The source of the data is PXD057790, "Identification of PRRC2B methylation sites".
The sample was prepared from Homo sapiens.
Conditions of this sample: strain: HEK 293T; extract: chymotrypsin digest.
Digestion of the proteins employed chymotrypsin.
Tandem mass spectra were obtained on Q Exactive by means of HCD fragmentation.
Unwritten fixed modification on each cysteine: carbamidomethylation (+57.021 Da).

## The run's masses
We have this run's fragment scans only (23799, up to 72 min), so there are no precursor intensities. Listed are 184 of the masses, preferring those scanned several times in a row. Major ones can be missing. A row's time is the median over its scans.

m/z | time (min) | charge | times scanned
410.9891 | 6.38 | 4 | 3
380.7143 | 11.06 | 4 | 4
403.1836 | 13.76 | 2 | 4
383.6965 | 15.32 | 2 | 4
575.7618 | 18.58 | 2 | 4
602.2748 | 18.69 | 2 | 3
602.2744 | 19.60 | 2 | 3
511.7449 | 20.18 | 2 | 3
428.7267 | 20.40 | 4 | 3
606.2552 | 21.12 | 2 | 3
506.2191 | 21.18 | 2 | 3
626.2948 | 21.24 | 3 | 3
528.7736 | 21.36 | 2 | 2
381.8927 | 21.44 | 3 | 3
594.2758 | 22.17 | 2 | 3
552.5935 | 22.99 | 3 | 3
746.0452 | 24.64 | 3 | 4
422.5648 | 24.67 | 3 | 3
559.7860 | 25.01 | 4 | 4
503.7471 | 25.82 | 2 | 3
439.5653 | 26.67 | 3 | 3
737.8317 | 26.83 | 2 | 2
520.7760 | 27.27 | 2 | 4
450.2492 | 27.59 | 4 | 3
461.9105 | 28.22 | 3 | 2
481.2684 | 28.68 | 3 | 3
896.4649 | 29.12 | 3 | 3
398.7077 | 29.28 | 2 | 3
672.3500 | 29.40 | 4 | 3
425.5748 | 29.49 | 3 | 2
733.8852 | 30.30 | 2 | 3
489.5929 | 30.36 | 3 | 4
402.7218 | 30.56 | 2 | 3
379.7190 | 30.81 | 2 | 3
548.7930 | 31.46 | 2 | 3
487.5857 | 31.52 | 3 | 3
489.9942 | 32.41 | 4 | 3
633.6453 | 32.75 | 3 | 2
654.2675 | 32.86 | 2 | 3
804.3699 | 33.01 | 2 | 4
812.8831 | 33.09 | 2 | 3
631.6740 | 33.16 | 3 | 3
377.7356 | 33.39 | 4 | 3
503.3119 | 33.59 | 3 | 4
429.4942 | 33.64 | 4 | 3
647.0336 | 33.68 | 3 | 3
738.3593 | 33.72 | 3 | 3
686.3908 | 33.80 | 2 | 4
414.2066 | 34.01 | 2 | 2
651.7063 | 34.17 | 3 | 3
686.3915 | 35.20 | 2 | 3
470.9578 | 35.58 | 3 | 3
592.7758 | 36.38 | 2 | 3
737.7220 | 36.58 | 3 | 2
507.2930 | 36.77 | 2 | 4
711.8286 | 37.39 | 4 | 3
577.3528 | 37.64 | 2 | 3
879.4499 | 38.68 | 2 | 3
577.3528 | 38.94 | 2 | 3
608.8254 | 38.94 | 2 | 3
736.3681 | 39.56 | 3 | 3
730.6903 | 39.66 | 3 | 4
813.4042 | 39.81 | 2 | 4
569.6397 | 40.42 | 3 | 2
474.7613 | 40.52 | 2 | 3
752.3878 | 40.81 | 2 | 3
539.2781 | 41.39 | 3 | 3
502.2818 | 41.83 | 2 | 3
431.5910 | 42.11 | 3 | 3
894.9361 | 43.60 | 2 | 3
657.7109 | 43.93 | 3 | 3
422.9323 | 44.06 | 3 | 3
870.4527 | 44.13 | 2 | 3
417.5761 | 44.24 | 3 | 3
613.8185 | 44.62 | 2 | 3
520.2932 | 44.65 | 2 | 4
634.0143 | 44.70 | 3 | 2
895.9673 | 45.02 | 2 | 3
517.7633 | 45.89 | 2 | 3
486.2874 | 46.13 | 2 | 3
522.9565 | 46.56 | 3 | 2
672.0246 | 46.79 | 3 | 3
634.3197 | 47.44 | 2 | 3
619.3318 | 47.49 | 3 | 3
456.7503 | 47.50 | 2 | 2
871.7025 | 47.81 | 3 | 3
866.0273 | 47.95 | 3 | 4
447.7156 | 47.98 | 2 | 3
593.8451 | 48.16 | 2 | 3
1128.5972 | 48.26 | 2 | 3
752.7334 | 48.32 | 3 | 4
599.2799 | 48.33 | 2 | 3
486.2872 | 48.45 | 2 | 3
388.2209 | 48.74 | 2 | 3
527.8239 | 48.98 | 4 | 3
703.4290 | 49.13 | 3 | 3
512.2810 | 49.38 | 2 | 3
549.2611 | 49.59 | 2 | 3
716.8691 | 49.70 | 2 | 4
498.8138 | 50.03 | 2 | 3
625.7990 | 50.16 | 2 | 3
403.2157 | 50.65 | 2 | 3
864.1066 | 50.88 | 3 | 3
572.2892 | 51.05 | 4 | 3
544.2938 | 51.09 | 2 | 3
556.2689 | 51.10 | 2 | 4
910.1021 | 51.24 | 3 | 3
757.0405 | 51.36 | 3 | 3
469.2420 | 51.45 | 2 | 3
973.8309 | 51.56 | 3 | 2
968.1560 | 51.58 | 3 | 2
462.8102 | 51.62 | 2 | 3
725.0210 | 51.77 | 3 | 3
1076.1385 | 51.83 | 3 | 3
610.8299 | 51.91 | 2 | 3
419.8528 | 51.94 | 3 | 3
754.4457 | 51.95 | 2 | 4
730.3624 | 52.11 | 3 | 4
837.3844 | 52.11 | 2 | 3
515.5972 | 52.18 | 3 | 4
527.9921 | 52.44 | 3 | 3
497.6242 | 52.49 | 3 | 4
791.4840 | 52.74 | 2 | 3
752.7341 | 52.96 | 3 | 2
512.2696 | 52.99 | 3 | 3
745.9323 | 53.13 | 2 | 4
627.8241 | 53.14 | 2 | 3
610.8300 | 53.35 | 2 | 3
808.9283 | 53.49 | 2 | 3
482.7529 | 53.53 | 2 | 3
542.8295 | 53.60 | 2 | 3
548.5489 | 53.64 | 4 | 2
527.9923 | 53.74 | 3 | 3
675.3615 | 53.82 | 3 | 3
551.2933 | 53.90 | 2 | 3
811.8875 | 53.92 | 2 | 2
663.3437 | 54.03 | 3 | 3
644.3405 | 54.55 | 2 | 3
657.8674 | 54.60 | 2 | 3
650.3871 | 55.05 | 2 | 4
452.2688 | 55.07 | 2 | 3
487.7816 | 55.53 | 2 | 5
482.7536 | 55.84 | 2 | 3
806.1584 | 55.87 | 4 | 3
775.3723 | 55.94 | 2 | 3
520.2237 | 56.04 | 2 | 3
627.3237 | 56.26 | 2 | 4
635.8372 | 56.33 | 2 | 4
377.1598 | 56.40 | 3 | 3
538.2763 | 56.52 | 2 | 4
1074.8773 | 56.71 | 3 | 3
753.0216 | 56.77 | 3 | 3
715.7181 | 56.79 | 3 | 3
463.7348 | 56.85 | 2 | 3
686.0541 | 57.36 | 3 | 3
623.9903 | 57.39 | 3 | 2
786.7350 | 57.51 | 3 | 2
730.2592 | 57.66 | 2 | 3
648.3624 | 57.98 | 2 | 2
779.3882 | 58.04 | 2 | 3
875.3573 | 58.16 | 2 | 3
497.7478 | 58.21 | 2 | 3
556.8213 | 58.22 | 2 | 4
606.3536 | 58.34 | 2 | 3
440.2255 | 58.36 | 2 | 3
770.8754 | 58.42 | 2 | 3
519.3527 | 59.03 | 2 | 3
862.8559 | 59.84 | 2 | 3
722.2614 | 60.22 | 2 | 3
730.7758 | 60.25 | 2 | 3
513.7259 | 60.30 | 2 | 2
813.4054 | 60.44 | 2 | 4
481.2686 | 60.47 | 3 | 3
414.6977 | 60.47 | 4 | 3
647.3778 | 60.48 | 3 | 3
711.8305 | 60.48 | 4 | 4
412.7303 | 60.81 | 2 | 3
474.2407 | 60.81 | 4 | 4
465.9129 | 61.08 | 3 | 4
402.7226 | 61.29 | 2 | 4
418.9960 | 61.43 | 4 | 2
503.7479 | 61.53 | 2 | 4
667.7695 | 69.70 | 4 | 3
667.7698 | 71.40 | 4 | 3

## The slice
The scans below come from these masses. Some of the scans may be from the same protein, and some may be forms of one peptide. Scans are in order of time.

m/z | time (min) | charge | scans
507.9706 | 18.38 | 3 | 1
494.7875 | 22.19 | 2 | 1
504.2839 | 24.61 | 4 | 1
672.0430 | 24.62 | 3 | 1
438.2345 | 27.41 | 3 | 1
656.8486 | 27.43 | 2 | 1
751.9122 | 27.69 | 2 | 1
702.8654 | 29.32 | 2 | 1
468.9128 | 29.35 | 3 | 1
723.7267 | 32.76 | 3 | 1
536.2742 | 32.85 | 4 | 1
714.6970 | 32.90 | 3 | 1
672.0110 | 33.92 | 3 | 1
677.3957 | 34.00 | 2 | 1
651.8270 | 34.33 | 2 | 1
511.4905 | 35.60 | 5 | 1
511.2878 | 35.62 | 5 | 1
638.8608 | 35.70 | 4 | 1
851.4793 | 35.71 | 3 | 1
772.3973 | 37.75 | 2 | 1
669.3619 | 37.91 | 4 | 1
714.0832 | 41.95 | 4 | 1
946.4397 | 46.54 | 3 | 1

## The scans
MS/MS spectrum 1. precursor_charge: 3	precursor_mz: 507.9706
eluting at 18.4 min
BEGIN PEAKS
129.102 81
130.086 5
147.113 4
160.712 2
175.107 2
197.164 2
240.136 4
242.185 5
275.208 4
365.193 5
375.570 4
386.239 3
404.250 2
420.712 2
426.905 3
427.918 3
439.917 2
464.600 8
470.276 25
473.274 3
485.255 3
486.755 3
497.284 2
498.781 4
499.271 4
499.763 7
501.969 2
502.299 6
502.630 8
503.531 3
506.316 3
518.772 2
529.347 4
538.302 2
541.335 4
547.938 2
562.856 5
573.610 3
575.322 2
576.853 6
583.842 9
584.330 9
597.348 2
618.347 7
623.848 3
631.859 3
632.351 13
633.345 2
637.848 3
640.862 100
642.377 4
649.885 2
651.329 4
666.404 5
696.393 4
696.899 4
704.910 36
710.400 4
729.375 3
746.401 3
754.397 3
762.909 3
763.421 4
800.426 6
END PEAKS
Interpretation: LKNSRKEHQRIL - fairly confident, 90%
Source protein: Eukaryotic translation initiation factor 3 subunit A (EIF3A, Q14152)
Explained peaks: {"b2": 242.19, "y11^3": 470.28, "b8^2": 497.28, "prec-H2O^3": 501.97, "prec-NH3^3": 502.30, "prec-NH3^3+i": 502.63, "y4": 529.35, "y9-NH3^2": 575.32, "y9^2": 583.84, "y10-H2O^2": 631.86, "y10-NH3^2": 632.35, "y10^2": 640.86, "y5": 666.40, "y11-NH3^2": 696.39, "y11-NH3^2+i": 696.90, "y11^2": 704.91}

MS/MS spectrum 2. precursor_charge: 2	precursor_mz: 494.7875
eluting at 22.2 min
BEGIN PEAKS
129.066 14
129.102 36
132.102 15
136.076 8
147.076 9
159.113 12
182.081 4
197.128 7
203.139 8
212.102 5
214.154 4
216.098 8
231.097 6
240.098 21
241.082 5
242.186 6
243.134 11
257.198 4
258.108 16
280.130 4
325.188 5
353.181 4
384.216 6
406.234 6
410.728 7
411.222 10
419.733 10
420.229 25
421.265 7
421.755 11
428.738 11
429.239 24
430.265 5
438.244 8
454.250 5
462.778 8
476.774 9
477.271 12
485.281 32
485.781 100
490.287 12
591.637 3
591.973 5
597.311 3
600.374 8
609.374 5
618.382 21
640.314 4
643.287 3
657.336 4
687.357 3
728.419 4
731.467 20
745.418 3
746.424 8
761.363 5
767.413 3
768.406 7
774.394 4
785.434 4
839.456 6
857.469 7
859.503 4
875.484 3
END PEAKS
Interpretation: EQIKKTEL - confident, 99%
Source protein: Eukaryotic translation initiation factor 3 subunit A (EIF3A, Q14152)
Explained peaks: {"y1": 132.10, "TE internal": 231.10, "b2-H2O": 240.10, "b2-NH3": 241.08, "IK internal": 242.19, "y2-H2O": 243.13, "KK internal": 257.20, "b2": 258.11, "b3-H2O": 353.18, "b7-H2O^2": 420.23, "y7-H2O^2": 421.27, "y7-NH3^2": 421.76, "b7^2": 429.24, "y7^2": 430.27, "prec-H2O^2": 485.78, "y4": 490.29, "y5-H2O": 600.37, "b5-H2O": 609.37, "y5": 618.38, "y6": 731.47, "b7-H2O": 839.46, "b7": 857.47}

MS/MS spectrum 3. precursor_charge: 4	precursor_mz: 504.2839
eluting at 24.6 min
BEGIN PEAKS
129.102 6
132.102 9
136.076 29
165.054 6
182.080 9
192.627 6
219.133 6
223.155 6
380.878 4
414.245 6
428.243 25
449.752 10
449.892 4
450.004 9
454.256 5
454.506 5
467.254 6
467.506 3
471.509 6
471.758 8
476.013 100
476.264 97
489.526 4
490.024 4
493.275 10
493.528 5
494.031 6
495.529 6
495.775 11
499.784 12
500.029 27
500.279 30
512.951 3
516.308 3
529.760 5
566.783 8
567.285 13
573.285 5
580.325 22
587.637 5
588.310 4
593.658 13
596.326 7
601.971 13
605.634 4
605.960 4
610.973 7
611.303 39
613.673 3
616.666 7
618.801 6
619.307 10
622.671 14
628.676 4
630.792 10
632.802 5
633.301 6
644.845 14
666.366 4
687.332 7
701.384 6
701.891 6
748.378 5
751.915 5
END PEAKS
Interpretation: ARRQTIEERKERLESL - confident, 99%
Source protein: Eukaryotic translation initiation factor 3 subunit A (EIF3A, Q14152)
Explained peaks: {"y1": 132.10, "b3^2": 192.63, "y2": 219.13, "b9^3": 380.88, "b7^2": 428.24, "prec-H2O^4": 499.78, "prec-NH3^4": 500.03, "prec-NH3^4+i": 500.28, "y9^2": 580.33, "y14^3": 596.33, "y10^2": 644.85, "y11^2": 701.38, "y11^2+i": 701.89, "y12^2": 751.92}

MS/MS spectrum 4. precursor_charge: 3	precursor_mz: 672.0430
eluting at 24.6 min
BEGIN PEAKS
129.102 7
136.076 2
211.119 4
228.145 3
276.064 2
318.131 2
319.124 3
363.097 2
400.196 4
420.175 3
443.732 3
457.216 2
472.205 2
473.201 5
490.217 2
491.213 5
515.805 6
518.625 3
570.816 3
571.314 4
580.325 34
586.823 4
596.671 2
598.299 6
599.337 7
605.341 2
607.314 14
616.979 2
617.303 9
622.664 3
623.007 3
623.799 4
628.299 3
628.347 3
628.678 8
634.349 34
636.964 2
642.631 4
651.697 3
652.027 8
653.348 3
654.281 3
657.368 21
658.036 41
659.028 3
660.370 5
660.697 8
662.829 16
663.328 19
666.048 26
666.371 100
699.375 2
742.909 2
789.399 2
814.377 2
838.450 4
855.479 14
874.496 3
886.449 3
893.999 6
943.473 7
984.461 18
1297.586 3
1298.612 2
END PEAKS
Interpretation: ARRQTIEERKERLESL - fairly confident, 90%
Source protein: Eukaryotic translation initiation factor 3 subunit A (EIF3A, Q14152)
Explained peaks: {"b2-NH3": 211.12, "b2": 228.15, "y8^2": 515.81, "b9^2": 570.82, "y9-H2O^2": 571.31, "y9^2": 580.33, "prec-H2O^3": 666.05, "prec-NH3^3": 666.37, "b11^2": 699.38, "y12-H2O^2": 742.91, "b7-NH3": 838.45, "b7": 855.48, "y7": 874.50, "y14^2": 894.00}

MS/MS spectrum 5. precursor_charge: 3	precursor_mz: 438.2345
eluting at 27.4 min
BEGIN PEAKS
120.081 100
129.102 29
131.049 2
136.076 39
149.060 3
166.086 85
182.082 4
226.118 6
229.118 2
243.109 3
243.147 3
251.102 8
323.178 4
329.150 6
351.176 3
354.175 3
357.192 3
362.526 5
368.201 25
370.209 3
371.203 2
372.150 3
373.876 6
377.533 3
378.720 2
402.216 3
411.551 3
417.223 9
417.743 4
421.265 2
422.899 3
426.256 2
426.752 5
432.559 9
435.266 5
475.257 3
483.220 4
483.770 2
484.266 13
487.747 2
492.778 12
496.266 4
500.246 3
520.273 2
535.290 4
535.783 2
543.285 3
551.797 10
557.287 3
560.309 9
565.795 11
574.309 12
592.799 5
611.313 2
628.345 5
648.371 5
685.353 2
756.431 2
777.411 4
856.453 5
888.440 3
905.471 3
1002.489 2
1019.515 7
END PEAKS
Interpretation: KNQEKKIDYF - confident, 99%
Source protein: Eukaryotic translation initiation factor 3 subunit A (EIF3A, Q14152)
Explained peaks: {"imm(F)": 120.08, "imm(Y)": 136.08, "y1": 166.09, "b2-NH3": 226.12, "ID internal": 229.12, "NQ internal": 243.11, "b2": 243.15, "y2": 329.15, "b3-NH3": 354.18, "b6-NH3^2": 370.21, "b3": 371.20, "NQE internal": 372.15, "b6^2": 378.72, "b7-H2O^2": 426.26, "b7-NH3^2": 426.75, "prec-NH3^3": 432.56, "b7^2": 435.27, "b4-NH3": 483.22, "b8-H2O^2": 483.77, "b8-NH3^2": 484.27, "b8^2": 492.78, "b4": 500.25, "KIDY internal": 520.27, "y8^2": 535.78, "b9-NH3^2": 565.80, "b9^2": 574.31, "y9^2": 592.80, "b5-NH3": 611.31, "b5": 628.35, "y5": 685.35, "b6": 756.43}

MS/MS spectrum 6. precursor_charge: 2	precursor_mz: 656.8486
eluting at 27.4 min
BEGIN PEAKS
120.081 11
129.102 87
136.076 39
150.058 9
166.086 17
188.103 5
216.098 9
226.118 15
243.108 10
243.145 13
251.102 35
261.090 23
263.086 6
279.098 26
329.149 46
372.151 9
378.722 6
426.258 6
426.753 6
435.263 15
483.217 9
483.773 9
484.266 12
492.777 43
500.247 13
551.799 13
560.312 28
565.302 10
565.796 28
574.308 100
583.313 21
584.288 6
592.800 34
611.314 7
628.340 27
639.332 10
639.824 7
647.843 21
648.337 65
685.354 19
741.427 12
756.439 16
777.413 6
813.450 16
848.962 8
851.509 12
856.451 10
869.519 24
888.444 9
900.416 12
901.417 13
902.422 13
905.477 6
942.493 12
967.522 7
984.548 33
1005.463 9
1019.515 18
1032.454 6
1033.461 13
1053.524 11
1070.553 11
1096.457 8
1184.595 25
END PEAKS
The same neutral mass as scan 5, at another charge and at about the same time. Recurring here: that scan's b6^2, b7^2, b8^2, b9^2, y1, y2, y5 and y9^2.
Interpretation: KNQEKKIDYF - confident, 99%
Source protein: Eukaryotic translation initiation factor 3 subunit A (EIF3A, Q14152)
Explained peaks: {"imm(F)": 120.08, "imm(Y)": 136.08, "y1": 166.09, "b2-NH3": 226.12, "NQ internal": 243.11, "b2": 243.15, "DY-CO internal": 251.10, "DY internal": 279.10, "y2": 329.15, "NQE internal": 372.15, "b6^2": 378.72, "b7-H2O^2": 426.26, "b7-NH3^2": 426.75, "b7^2": 435.26, "b4-NH3": 483.22, "b8-H2O^2": 483.77, "b8-NH3^2": 484.27, "b8^2": 492.78, "b4": 500.25, "b9-H2O^2": 565.30, "b9-NH3^2": 565.80, "b9^2": 574.31, "y9-NH3^2": 584.29, "y9^2": 592.80, "b5-NH3": 611.31, "b5": 628.34, "prec-H2O^2": 647.84, "prec-NH3^2": 648.34, "y5": 685.35, "b6": 756.44, "y6": 813.45, "b7-H2O": 851.51, "b7": 869.52, "y7": 942.49, "b8-NH3": 967.52, "b8": 984.55, "y8-NH3": 1053.52, "y8": 1070.55, "y9": 1184.60}

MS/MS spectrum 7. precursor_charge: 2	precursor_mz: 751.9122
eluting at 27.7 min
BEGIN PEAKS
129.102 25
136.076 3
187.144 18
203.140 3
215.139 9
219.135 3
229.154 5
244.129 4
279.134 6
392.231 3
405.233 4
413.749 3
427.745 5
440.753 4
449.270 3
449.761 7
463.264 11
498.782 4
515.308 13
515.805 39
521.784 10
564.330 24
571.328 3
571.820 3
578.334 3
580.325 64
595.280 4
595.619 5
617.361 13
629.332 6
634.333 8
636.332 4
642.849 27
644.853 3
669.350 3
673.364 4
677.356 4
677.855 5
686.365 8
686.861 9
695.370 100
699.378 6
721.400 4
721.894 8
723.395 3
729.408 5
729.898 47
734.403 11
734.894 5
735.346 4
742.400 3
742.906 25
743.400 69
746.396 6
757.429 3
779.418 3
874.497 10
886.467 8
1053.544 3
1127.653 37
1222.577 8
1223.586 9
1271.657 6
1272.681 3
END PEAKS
Compared with scan 3, the neutral mass is about 511.30 Da lighter. Recurring here: that scan's y2, y9^2 and y10^2.
Interpretation: TIEERKERLESL - confident, 99%
Source protein: Eukaryotic translation initiation factor 3 subunit A (EIF3A, Q14152)
Explained peaks: {"a2": 187.14, "b2": 215.14, "y2": 219.14, "y8^2": 515.81, "b8^2": 521.78, "y9-H2O^2": 571.33, "y9-NH3^2": 571.82, "b9^2": 578.33, "y9^2": 580.33, "y5": 617.36, "b5": 629.33, "b10-NH3^2": 634.33, "y10-NH3^2": 636.33, "b10^2": 642.85, "y10^2": 644.85, "b11-H2O^2": 677.36, "b11-NH3^2": 677.86, "b11^2": 686.37, "b11^2+i": 686.86, "prec-H2O^2": 742.91, "prec-NH3^2": 743.40, "y6": 746.40, "b6": 757.43, "y7": 874.50, "b7": 886.47, "y10-NH3": 1271.66}

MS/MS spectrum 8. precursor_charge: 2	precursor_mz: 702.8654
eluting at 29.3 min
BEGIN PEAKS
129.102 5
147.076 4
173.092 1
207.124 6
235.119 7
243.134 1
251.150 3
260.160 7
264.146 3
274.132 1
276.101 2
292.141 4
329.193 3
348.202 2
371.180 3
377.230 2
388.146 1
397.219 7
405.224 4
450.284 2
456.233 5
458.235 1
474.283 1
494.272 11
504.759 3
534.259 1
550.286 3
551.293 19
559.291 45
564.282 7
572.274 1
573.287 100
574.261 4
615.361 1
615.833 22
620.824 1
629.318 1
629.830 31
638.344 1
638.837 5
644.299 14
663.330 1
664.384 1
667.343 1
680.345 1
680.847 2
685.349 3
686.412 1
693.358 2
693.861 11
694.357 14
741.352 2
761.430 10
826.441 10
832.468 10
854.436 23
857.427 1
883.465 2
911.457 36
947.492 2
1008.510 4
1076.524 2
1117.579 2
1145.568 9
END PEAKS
Interpretation: ATREDAPIGPHLQ - confident, 99%
Source protein: Eukaryotic translation initiation factor 3 subunit A (EIF3A, Q14152)
Explained peaks: {"y1": 147.08, "b2": 173.09, "PH-CO internal": 207.12, "PH internal": 235.12, "y2-NH3": 243.13, "HL internal": 251.15, "y2": 260.16, "GPH internal": 292.14, "b3": 329.19, "PHL internal": 348.20, "b7^2": 371.18, "y3": 397.22, "IGPH internal": 405.22, "b9^2": 456.23, "b4": 458.24, "y4": 494.27, "b10^2": 504.76, "y5": 551.29, "b11-H2O^2": 564.28, "b11^2": 573.29, "PIGPHL internal": 615.36, "b12-H2O^2": 620.82, "b12^2": 629.83, "b6": 644.30, "y12^2": 667.34, "prec-H2O^2": 693.86, "prec-NH3^2": 694.36, "b7": 741.35, "y7": 761.43, "a8": 826.44, "y8": 832.47, "b8": 854.44, "a9": 883.47, "b9": 911.46, "y9": 947.49, "b10": 1008.51, "a11": 1117.58, "b11": 1145.57}

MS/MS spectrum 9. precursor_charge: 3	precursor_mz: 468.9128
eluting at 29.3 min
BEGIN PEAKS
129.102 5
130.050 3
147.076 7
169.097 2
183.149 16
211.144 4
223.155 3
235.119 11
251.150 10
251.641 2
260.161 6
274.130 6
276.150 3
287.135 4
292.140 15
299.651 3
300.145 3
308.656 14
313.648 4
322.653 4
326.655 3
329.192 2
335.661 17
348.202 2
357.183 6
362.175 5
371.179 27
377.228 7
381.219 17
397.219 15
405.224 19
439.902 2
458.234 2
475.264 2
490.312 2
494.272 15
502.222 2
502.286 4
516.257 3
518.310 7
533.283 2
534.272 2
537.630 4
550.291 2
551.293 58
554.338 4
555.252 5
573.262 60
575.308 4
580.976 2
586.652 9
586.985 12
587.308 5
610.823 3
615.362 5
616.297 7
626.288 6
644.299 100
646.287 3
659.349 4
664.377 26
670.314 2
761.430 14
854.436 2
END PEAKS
The same neutral mass as scan 8, in a different charge state and at about the same time. Recurring here: scan 8's b7^2, b8, y1, y2, y3, y4, y5 and y7.
Interpretation: ATREDAPIGPHLQ - confident, 99%
Source protein: Eukaryotic translation initiation factor 3 subunit A (EIF3A, Q14152)
Explained peaks: {"y1-NH3": 130.05, "y1": 147.08, "AP internal": 169.10, "PI-CO internal": 183.15, "PI internal": 211.14, "HL-CO internal": 223.16, "PH internal": 235.12, "HL internal": 251.15, "y2": 260.16, "y5^2": 276.15, "b5^2": 287.14, "GPH internal": 292.14, "b6-H2O^2": 313.65, "b6^2": 322.65, "b3": 329.19, "PHL internal": 348.20, "b7-H2O^2": 362.18, "b7^2": 371.18, "y7^2": 381.22, "y3": 397.22, "IGPH internal": 405.22, "b4": 458.23, "y4": 494.27, "TRED internal": 502.22, "y5-NH3": 534.27, "y5": 551.29, "b5-H2O": 555.25, "b5": 573.26, "PIGPHL internal": 615.36, "b6-H2O": 626.29, "b6": 644.30, "y6": 664.38, "y7": 761.43, "b8": 854.44}

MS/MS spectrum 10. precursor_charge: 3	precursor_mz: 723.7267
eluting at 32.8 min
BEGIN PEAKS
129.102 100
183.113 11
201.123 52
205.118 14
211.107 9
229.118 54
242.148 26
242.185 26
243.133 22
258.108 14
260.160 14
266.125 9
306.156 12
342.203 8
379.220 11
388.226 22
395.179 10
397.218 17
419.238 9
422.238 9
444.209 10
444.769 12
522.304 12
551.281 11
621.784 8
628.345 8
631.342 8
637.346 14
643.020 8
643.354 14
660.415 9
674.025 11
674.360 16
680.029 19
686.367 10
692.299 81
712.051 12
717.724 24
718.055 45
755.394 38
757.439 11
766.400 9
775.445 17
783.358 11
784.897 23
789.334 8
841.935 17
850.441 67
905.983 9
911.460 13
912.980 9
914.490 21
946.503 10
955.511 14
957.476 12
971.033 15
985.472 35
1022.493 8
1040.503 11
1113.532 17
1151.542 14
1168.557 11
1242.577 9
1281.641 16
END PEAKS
Interpretation: EVIKPAHILQEKEEQHQL - confident, 99%
Source protein: Eukaryotic translation initiation factor 3 subunit A (EIF3A, Q14152)
Explained peaks: {"a2": 201.12, "b2-H2O": 211.11, "b2": 229.12, "y2-H2O": 242.15, "IK internal": 242.19, "y2-NH3": 243.13, "QE internal": 258.11, "y2": 260.16, "QH internal": 266.13, "PAH internal": 306.16, "b3": 342.20, "b7-H2O^2": 379.22, "b7^2": 388.23, "y3": 397.22, "PAHI internal": 419.24, "b8^2": 444.77, "prec-H2O^3": 717.72, "prec-NH3^3": 718.06, "b7-H2O": 757.44, "y12^2": 766.40, "b7": 775.45, "y6": 783.36, "y14-NH3^2": 841.94, "y14^2": 850.44, "y15-NH3^2": 905.98, "y7": 911.46, "y15^2": 914.49, "b16-H2O^2": 946.50, "b16^2": 955.51, "y16^2": 971.03, "y8-H2O": 1022.49, "y8": 1040.50, "y9-NH3": 1151.54, "y9": 1168.56, "y10": 1281.64}

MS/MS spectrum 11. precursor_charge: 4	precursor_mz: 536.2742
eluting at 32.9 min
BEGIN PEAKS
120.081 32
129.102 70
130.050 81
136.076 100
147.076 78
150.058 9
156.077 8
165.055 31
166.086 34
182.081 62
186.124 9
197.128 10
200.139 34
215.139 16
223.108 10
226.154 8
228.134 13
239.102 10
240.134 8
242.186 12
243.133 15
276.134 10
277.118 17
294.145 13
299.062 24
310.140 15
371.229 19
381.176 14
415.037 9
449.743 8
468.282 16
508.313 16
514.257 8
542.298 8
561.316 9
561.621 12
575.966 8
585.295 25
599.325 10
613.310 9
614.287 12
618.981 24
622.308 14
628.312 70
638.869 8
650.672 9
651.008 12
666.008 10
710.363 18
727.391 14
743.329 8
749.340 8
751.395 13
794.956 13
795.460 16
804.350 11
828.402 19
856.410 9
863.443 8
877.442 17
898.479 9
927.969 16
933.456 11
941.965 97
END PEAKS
Interpretation: NIQREKEELEQREAELQ - fairly confident, 90%
Source protein: Eukaryotic translation initiation factor 3 subunit A (EIF3A, Q14152)
Explained peaks: {"y1-NH3": 130.05, "y1": 147.08, "a2": 200.14, "b2": 228.13, "y2-NH3": 243.13, "b7^2": 449.74, "b8^2": 514.26, "b13^3": 561.62, "b14^3": 585.30, "y10-NH3^2": 614.29, "b15^3": 628.31, "b16^3": 666.01, "y7-NH3": 856.41, "b14^2": 877.44, "b7": 898.48, "b15-NH3^2": 933.46, "b15^2": 941.97}

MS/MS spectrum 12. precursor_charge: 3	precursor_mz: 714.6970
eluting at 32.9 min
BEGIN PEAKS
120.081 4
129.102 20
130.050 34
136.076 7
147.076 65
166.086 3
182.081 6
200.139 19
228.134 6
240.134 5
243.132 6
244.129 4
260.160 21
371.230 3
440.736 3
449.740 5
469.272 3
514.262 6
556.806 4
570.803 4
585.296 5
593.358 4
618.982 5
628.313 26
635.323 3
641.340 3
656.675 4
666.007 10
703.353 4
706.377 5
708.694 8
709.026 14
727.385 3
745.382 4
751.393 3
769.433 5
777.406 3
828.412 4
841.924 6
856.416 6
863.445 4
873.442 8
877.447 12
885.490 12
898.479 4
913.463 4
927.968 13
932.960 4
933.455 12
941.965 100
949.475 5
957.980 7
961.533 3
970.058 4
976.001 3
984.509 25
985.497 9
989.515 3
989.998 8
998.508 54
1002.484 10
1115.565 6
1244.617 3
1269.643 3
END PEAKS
The same neutral mass as scan 11, in a different charge state and at about the same time. The peaks in common include scan 11's b2, b7, b7^2, b8^2, b14^2, b15^2 and y1.
Interpretation: NIQREKEELEQREAELQ - confident, 99%
Source protein: Eukaryotic translation initiation factor 3 subunit A (EIF3A, Q14152)
Explained peaks: {"y1-NH3": 130.05, "y1": 147.08, "a2": 200.14, "b2": 228.13, "y2-NH3": 243.13, "y2": 260.16, "b7-H2O^2": 440.74, "b7^2": 449.74, "b8^2": 514.26, "b9^2": 570.80, "b10^2": 635.32, "b5": 641.34, "prec-H2O^3": 708.69, "prec-NH3^3": 709.03, "y6": 745.38, "b6": 769.43, "b12^2": 777.41, "b13^2": 841.92, "y7-NH3": 856.42, "y7": 873.44, "b14^2": 877.45, "b7": 898.48, "b15-H2O^2": 932.96, "b15-NH3^2": 933.46, "b15^2": 941.97, "y15-NH3^2": 949.48, "y15^2": 957.98, "b16-H2O^2": 989.52, "b16-NH3^2": 990.00, "b16^2": 998.51, "y8": 1002.48, "y9": 1115.57, "y10": 1244.62, "b10": 1269.64}

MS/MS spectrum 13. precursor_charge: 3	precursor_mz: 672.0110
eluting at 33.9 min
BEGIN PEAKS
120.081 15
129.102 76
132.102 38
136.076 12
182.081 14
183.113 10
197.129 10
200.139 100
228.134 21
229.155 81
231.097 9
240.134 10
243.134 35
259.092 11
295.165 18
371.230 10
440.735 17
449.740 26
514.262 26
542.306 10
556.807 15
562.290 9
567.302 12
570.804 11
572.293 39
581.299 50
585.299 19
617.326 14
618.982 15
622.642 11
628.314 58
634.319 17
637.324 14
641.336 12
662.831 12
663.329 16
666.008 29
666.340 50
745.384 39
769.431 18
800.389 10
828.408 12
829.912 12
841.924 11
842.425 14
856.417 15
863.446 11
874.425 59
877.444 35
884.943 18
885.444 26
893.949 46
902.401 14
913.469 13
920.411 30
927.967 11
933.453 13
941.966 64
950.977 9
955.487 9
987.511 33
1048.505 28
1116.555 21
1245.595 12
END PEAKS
Compared with scan 11, this peptide measures about 128.06 Da lighter. Shared peaks include scan 11's b2, b7^2, b8^2, b14^2 and b15^2.
Interpretation: NIQREKEELEQREAEL - confident, 99%
Source protein: Eukaryotic translation initiation factor 3 subunit A (EIF3A, Q14152)
Explained peaks: {"y1": 132.10, "a2": 200.14, "b2": 228.13, "EE-CO internal": 231.10, "y2-H2O": 243.13, "EE internal": 259.09, "b7-H2O^2": 440.74, "b7^2": 449.74, "b8^2": 514.26, "QREK internal": 542.31, "b9-NH3^2": 562.29, "b9^2": 570.80, "y5": 617.33, "b5": 641.34, "prec-H2O^3": 666.01, "prec-NH3^3": 666.34, "y6": 745.38, "b6": 769.43, "y13^2": 829.91, "b13^2": 841.92, "b13^2+i": 842.43, "y7-H2O": 856.42, "y7": 874.43, "b14^2": 877.44, "y14-H2O^2": 884.94, "y14-NH3^2": 885.44, "y14^2": 893.95, "b15-NH3^2": 933.45, "b15^2": 941.97, "y8": 987.51, "y9": 1116.56, "y10": 1245.60}

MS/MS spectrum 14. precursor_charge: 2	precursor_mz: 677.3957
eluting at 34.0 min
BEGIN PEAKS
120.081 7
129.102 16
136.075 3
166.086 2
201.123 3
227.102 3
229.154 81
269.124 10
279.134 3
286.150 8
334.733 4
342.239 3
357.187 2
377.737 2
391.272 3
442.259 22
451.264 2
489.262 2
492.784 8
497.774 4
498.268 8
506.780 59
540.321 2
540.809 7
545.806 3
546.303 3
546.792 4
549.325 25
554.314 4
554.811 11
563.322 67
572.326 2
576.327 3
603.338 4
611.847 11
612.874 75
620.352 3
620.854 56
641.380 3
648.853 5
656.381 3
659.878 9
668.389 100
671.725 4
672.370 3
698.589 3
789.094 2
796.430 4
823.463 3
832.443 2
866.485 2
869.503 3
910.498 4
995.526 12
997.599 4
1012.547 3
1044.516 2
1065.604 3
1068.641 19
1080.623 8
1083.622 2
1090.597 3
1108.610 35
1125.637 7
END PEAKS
Interpretation: ERAKRLEEIPL - confident, 99%
Source protein: Eukaryotic translation initiation factor 3 subunit A (EIF3A, Q14152)
Explained peaks: {"y2": 229.15, "b2-NH3": 269.12, "b2": 286.15, "y3": 342.24, "b3": 357.19, "b6^2": 377.74, "b7^2": 442.26, "b8-H2O^2": 497.77, "b8-NH3^2": 498.27, "b8^2": 506.78, "b9-H2O^2": 554.31, "b9-NH3^2": 554.81, "b9^2": 563.32, "b10-NH3^2": 603.34, "b10^2": 611.85, "y10^2": 612.87, "b5": 641.38, "prec-H2O^2": 668.39, "b7-NH3": 866.49, "y7": 869.50, "b8-NH3": 995.53, "y8": 997.60, "b8": 1012.55, "y9": 1068.64, "b9-NH3": 1108.61, "b9": 1125.64}

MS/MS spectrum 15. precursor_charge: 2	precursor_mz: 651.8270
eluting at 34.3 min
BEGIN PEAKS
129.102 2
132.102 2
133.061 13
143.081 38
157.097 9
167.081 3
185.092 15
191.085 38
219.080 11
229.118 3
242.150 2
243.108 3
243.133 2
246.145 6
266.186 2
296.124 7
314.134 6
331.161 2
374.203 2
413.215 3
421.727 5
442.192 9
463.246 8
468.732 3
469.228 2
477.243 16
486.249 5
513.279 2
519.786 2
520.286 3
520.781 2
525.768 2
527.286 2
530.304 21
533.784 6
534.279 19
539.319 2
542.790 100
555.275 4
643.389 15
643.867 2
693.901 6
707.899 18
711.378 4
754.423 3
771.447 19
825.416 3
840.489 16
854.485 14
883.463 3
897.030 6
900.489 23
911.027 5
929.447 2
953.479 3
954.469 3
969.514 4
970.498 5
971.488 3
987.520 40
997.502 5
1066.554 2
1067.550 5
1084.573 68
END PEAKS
Interpretation: SMPSEQIRNQL - confident, 99%
Source protein: Eukaryotic translation initiation factor 3 subunit A (EIF3A, Q14152)
Explained peaks: {"y1": 132.10, "PS-CO internal": 157.10, "PS-H2O internal": 167.08, "PS internal": 185.09, "a2": 191.09, "b2": 219.08, "y2-H2O": 242.15, "NQ internal": 243.11, "y2-NH3": 243.13, "PSE-H2O internal": 296.12, "PSE internal": 314.13, "y3": 374.20, "PSEQ internal": 442.19, "y4-NH3": 513.28, "y4": 530.30, "y9-H2O^2": 533.78, "y9-NH3^2": 534.28, "y9^2": 542.79, "PSEQI internal": 555.28, "y5": 643.39, "PSEQIR internal": 711.38, "y6-NH3": 754.42, "y6": 771.45, "y7-NH3": 883.46, "y7": 900.49, "b8": 929.45, "y8-H2O": 969.51, "y8-NH3": 970.50, "y8": 987.52, "y9-H2O": 1066.55, "y9-NH3": 1067.55, "y9": 1084.57}

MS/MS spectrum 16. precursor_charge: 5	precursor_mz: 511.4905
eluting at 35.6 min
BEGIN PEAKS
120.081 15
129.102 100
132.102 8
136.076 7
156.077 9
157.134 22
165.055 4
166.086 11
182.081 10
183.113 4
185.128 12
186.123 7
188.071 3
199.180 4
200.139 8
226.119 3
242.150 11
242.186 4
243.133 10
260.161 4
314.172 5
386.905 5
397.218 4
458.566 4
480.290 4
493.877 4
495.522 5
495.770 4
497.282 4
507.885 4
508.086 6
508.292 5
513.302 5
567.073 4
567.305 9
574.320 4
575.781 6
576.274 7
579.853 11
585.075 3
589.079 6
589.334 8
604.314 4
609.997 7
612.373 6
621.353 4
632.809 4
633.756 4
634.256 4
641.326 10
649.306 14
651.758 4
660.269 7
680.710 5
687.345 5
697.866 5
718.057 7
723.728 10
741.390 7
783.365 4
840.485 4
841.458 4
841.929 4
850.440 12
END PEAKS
Interpretation: AKALEVIKPAHILQEKEEQHQL at M+1 - confident, 99%
Source protein: Eukaryotic translation initiation factor 3 subunit A (EIF3A, Q14152)
Explained peaks: {"y1": 132.10, "b2-NH3": 183.11, "b2": 200.14, "y2-H2O": 242.15, "y2-NH3": 243.13, "y2": 260.16, "ALE internal": 314.17, "b11^3": 386.91, "y3": 397.22, "prec-NH3^5": 507.89, "prec-NH3^5+i": 508.09, "b5": 513.30, "y9-H2O^2": 575.78, "y9-NH3^2": 576.27, "b11^2": 579.85, "y15^3": 610.00, "b6": 612.37, "y10-NH3^2": 632.81, "y10^2": 641.33, "y17^3": 680.71, "y11^2": 697.87, "y18^3": 723.73, "y6": 783.37, "y14-NH3^2": 841.93, "y14^2": 850.44}

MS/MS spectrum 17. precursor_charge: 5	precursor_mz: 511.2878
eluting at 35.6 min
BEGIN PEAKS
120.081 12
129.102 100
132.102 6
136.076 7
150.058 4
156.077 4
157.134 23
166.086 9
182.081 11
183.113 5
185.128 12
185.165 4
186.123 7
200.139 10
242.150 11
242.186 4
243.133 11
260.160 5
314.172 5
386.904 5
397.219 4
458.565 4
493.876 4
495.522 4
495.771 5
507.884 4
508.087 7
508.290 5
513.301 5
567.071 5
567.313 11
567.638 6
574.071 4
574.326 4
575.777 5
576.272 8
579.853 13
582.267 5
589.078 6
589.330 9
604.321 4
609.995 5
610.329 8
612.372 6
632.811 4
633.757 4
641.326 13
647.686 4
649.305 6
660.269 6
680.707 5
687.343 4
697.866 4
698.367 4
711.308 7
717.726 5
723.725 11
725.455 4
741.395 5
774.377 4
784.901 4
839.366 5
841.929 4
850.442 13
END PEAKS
Against scan 10, this peptide measures about 383.24 Da heavier. Shared peaks include scan 10's y2, y3 and y14^2. Shifted by that mass, divided by the ion's charge: scan 10's b2 to 612.37 (b6 here), b3 to 725.46 (b7 here), b7^2 to 579.85 (b11^2 here).
Interpretation: AKALEVIKPAHILQEKEEQHQL - confident, 99%
Source protein: Eukaryotic translation initiation factor 3 subunit A (EIF3A, Q14152)
Explained peaks: {"y1": 132.10, "b2-NH3": 183.11, "b2": 200.14, "y2-H2O": 242.15, "y2-NH3": 243.13, "y2": 260.16, "ALE internal": 314.17, "b11^3": 386.90, "y3": 397.22, "prec-NH3^5": 507.88, "prec-NH3^5+i": 508.09, "prec-NH3^5+2i": 508.29, "b5": 513.30, "y9-H2O^2": 575.78, "y9-NH3^2": 576.27, "b11^2": 579.85, "y15^3": 610.00, "y15^3+i": 610.33, "b6": 612.37, "y10-NH3^2": 632.81, "y10^2": 641.33, "y16^3": 647.69, "y17^3": 680.71, "y11^2": 697.87, "y11^2+i": 698.37, "y18^3": 723.73, "b7": 725.46, "y14-NH3^2": 841.93, "y14^2": 850.44}

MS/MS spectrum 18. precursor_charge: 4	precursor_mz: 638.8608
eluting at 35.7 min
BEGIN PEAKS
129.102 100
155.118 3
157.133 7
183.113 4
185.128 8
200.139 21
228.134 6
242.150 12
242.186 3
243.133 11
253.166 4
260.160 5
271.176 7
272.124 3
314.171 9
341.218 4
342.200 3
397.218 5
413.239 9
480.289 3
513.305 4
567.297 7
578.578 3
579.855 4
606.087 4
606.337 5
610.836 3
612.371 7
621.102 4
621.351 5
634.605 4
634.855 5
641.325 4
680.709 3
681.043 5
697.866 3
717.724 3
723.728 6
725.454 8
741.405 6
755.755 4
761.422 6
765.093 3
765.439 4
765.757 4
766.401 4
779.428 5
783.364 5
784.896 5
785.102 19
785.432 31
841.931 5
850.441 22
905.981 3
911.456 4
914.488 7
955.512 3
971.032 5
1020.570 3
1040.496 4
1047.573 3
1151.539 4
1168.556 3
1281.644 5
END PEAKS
Same neutral mass as scan 17, in a different charge state and at about the same time. The peaks in common include that scan's b11^2, y2, y3, y10^2, y11^2, y14^2, y17^3 and y18^3.
Interpretation: AKALEVIKPAHILQEKEEQHQL - confident, 99%
Source protein: Eukaryotic translation initiation factor 3 subunit A (EIF3A, Q14152)
Explained peaks: {"AL-CO internal": 157.13, "b2-NH3": 183.11, "AL internal": 185.13, "b2": 200.14, "y2-H2O": 242.15, "IK internal": 242.19, "y2-NH3": 243.13, "b3-H2O": 253.17, "y2": 260.16, "b3": 271.18, "ALE internal": 314.17, "b10^3": 341.22, "LEV internal": 342.20, "y3": 397.22, "ALEV internal": 413.24, "b5": 513.31, "y14^3": 567.30, "b11^2": 579.86, "b6": 612.37, "y21^4": 621.10, "y21^4+i": 621.35, "prec-NH3^4": 634.61, "prec-NH3^4+i": 634.86, "y10^2": 641.33, "y17^3": 680.71, "y17^3+i": 681.04, "y11^2": 697.87, "y18^3": 723.73, "b7": 725.45, "y19^3": 761.42, "b20^3": 765.09, "y12^2": 766.40, "y6": 783.36, "y20^3": 785.10, "y20^3+i": 785.43, "y14-NH3^2": 841.93, "y14^2": 850.44, "y15-NH3^2": 905.98, "y7": 911.46, "y15^2": 914.49, "y16^2": 971.03, "y17^2": 1020.57, "y8": 1040.50, "y9-NH3": 1151.54, "y9": 1168.56, "y10": 1281.64}

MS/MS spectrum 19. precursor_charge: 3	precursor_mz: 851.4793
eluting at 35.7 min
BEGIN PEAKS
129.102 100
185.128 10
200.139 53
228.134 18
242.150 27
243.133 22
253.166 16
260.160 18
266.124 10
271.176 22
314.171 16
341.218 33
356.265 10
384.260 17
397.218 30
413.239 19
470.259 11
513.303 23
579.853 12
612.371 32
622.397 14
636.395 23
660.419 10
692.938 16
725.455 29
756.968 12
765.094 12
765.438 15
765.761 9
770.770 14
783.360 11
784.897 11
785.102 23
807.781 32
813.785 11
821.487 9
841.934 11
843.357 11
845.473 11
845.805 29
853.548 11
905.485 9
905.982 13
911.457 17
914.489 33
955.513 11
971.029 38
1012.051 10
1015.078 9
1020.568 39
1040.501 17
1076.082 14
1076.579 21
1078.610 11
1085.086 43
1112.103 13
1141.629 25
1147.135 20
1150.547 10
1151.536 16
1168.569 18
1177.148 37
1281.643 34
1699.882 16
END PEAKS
Same neutral mass as scan 18, at another charge and at about the same time. Recurring here: that scan's y7, y8, y9, y10, y15^2, y16^2, y17^2 and y20^3.
Interpretation: AKALEVIKPAHILQEKEEQHQL - confident, 99%
Source protein: Eukaryotic translation initiation factor 3 subunit A (EIF3A, Q14152)
Explained peaks: {"AL internal": 185.13, "b2": 200.14, "y2-H2O": 242.15, "y2-NH3": 243.13, "b3-H2O": 253.17, "y2": 260.16, "QH internal": 266.12, "b3": 271.18, "ALE internal": 314.17, "a4": 356.27, "b4": 384.26, "y3": 397.22, "ALEV internal": 413.24, "b5": 513.30, "b11^2": 579.85, "b6": 612.37, "b12^2": 636.40, "b13^2": 692.94, "b7": 725.46, "b14^2": 756.97, "y6": 783.36, "y20^3": 785.10, "b15^2": 821.49, "y14-NH3^2": 841.93, "prec-H2O^3": 845.47, "prec-NH3^3": 845.81, "b8": 853.55, "y15-H2O^2": 905.49, "y15-NH3^2": 905.98, "y7": 911.46, "y15^2": 914.49, "y16^2": 971.03, "y17-NH3^2": 1012.05, "y17^2": 1020.57, "y8": 1040.50, "y18-H2O^2": 1076.08, "y18-NH3^2": 1076.58, "b19^2": 1078.61, "y18^2": 1085.09, "y19^2": 1141.63, "b20^2": 1147.14, "y9-H2O": 1150.55, "y9-NH3": 1151.54, "y9": 1168.57, "y20^2": 1177.15, "y10": 1281.64, "y14": 1699.88}

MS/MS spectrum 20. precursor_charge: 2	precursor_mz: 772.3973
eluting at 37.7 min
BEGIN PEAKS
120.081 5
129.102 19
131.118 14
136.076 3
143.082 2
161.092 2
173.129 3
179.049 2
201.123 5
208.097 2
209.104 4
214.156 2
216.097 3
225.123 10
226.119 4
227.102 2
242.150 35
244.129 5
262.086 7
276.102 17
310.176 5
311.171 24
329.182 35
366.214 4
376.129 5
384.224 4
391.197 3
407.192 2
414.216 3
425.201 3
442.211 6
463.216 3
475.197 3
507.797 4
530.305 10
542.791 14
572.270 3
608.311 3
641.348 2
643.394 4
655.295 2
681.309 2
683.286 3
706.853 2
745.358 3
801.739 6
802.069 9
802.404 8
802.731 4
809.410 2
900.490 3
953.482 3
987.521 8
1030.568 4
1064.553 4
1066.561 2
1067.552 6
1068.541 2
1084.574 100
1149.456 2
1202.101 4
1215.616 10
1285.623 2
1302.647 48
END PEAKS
Relative to scan 15, the neutral mass is about 241.14 Da heavier. Recurring here: that scan's y4, y5, y7, y8, y9 and y9^2.
Interpretation: LQSMPSEQIRNQL - confident, 99%
Source protein: Eukaryotic translation initiation factor 3 subunit A (EIF3A, Q14152)
Explained peaks: {"a2": 214.16, "QS internal": 216.10, "b2-NH3": 225.12, "b2": 242.15, "b3-H2O": 311.17, "b3": 329.18, "b4-H2O": 442.21, "y4": 530.31, "y9^2": 542.79, "y10^2": 608.31, "y5": 643.39, "b12^2": 706.85, "y7": 900.49, "y8": 987.52, "y9-H2O": 1066.56, "y9-NH3": 1067.55, "y9": 1084.57, "y10": 1215.62, "y11-NH3": 1285.62, "y11": 1302.65}

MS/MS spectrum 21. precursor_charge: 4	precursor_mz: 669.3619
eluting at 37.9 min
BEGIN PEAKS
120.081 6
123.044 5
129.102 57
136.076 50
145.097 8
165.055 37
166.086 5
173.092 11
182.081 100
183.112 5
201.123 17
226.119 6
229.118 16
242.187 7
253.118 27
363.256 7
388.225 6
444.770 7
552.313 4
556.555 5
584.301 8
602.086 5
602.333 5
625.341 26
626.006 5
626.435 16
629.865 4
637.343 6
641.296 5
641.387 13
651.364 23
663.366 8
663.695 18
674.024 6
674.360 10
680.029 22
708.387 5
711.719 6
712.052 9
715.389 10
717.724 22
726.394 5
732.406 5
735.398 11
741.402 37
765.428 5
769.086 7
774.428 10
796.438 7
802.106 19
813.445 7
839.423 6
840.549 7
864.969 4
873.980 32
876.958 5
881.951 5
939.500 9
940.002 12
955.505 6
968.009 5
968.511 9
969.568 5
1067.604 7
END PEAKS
Compared with scan 10, this peptide measures about 505.26 Da heavier. Shared peaks include that scan's b2, b7^2, b8^2 and b16^2.
Interpretation: EVIKPAHILQEKEEQHQLAVTAY - confident, 99%
Source protein: Eukaryotic translation initiation factor 3 subunit A (EIF3A, Q14152)
Explained peaks: {"imm(Y)": 136.08, "y1": 182.08, "a2": 201.12, "b2": 229.12, "y2": 253.12, "b7^2": 388.23, "b8^2": 444.77, "b11^2": 629.87, "b16^3": 637.34, "b17^3": 680.03, "b18^3": 717.72, "b19^3": 741.40, "b20^3": 774.43, "b16^2": 955.51}

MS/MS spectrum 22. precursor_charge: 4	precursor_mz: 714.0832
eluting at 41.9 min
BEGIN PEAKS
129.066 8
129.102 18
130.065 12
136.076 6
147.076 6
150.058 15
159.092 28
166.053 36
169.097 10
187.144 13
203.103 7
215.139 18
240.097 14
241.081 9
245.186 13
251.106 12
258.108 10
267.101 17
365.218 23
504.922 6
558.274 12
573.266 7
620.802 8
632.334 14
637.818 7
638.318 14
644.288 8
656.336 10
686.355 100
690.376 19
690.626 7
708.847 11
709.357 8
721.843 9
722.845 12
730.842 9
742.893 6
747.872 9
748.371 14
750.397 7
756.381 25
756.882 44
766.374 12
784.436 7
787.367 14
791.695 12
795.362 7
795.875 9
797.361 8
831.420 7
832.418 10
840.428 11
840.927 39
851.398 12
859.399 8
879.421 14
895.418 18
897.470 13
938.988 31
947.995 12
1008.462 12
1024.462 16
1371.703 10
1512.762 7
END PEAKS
Interpretation: EEQRIKDMDLWEQQEEERITTM(ox) - confident, 98%
Source protein: Eukaryotic translation initiation factor 3 subunit A (EIF3A, Q14152)
Explained peaks: {"imm(W)": 159.09, "y1": 166.05, "y2-CH4SO": 203.10, "b2-H2O": 241.08, "y2": 267.10, "b9^2": 573.27, "b10-H2O^2": 620.80, "b5": 656.34, "b11^2": 722.85, "y6-H2O": 748.37, "y6": 766.37, "b6": 784.44, "b12^2": 787.37, "b18^3": 791.70, "y7-CH4SO": 831.42, "b13^2": 851.40, "y7": 895.42, "y8": 1024.46}

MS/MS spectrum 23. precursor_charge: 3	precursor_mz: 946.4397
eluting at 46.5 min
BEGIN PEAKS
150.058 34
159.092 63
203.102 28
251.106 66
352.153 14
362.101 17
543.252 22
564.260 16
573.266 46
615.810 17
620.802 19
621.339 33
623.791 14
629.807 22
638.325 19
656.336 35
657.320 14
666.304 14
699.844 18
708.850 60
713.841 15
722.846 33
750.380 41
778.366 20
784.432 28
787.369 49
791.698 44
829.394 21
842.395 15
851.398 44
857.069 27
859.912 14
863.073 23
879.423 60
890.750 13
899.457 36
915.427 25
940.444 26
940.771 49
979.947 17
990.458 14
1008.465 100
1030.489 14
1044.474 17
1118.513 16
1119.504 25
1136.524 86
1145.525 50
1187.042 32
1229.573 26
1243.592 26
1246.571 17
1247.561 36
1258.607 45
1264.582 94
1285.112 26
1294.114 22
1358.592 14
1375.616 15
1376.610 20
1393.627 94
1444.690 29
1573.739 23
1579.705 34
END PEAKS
Relative to scan 22, this peptide measures about 16.01 Da lighter. Recurring here: that scan's b5, b6, b9^2, b11^2, b12^2 and b13^2. Shifted by that mass: that scan's y6 to 750.38, y7 to 879.42, y8 to 1008.47.
Interpretation: EEQRIKDMDLWEQQEEERITTM - confident, 99%
Source protein: Eukaryotic translation initiation factor 3 subunit A (EIF3A, Q14152)
Explained peaks: {"y1": 150.06, "imm(W)": 159.09, "TT internal": 203.10, "y2": 251.11, "y3": 352.15, "DMD internal": 362.10, "b4": 543.25, "b9-H2O^2": 564.26, "b9^2": 573.27, "b10-H2O^2": 620.80, "y5": 621.34, "y10-H2O^2": 623.79, "b10^2": 629.81, "b5-H2O": 638.33, "b5": 656.34, "b11-H2O^2": 713.84, "b11^2": 722.85, "y6": 750.38, "b12-H2O^2": 778.37, "b6": 784.43, "b12^2": 787.37, "b13-H2O^2": 842.40, "b13^2": 851.40, "y7": 879.42, "b7": 899.46, "b14^2": 915.43, "prec-H2O^3": 940.44, "prec-NH3^3": 940.77, "b15^2": 979.95, "y8-H2O": 990.46, "y8": 1008.47, "b8": 1030.49, "b16^2": 1044.47, "y9-H2O": 1118.51, "y9-NH3": 1119.50, "y9": 1136.52, "b9": 1145.53, "b18^2": 1187.04, "b19^2": 1243.59, "y10-H2O": 1246.57, "y10-NH3": 1247.56, "b10": 1258.61, "y10": 1264.58, "b20-H2O^2": 1285.11, "b20^2": 1294.11, "y11-H2O": 1375.62, "y11-NH3": 1376.61, "y11": 1393.63, "b11": 1444.69, "b12": 1573.74, "y12": 1579.71}

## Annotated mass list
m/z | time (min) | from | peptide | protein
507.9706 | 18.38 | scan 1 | LKNSRKEHQRIL | EIF3A
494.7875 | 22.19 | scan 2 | EQIKKTEL | EIF3A
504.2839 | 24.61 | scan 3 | ARRQTIEERKERLESL | EIF3A
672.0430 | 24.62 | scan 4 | ARRQTIEERKERLESL | EIF3A
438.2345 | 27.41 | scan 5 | KNQEKKIDYF | EIF3A
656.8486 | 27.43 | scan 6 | KNQEKKIDYF | EIF3A
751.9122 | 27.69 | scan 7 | TIEERKERLESL | EIF3A
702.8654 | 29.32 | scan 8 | ATREDAPIGPHLQ | EIF3A
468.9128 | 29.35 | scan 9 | ATREDAPIGPHLQ | EIF3A
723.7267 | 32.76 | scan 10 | EVIKPAHILQEKEEQHQL | EIF3A
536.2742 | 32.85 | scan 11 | NIQREKEELEQREAELQ | EIF3A
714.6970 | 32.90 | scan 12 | NIQREKEELEQREAELQ | EIF3A
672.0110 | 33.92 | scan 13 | NIQREKEELEQREAEL | EIF3A
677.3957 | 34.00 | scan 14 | ERAKRLEEIPL | EIF3A
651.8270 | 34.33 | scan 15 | SMPSEQIRNQL | EIF3A
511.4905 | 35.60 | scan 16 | AKALEVIKPAHILQEKEEQHQL at M+1 | EIF3A
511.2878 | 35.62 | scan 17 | AKALEVIKPAHILQEKEEQHQL | EIF3A
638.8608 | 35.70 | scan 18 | AKALEVIKPAHILQEKEEQHQL | EIF3A
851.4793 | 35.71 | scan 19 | AKALEVIKPAHILQEKEEQHQL | EIF3A
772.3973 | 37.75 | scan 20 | LQSMPSEQIRNQL | EIF3A
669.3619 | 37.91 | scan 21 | EVIKPAHILQEKEEQHQLAVTAY | EIF3A
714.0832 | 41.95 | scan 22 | EEQRIKDMDLWEQQEEERITTM(ox) | EIF3A
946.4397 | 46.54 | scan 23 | EEQRIKDMDLWEQQEEERITTM | EIF3A

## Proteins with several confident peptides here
- Scans 1, 2, 3, 4, 5, 6, 7, 8, 9, 10, 11, 12, 13, 14, 15, 16, 17, 18, 19, 20, 21, 22 and 23: 15 peptides of Eukaryotic translation initiation factor 3 subunit A (EIF3A, Q14152). These scans cover residues 500-523, 531-602, 641-648, 689-709 and 715-736 of its 1382 residues.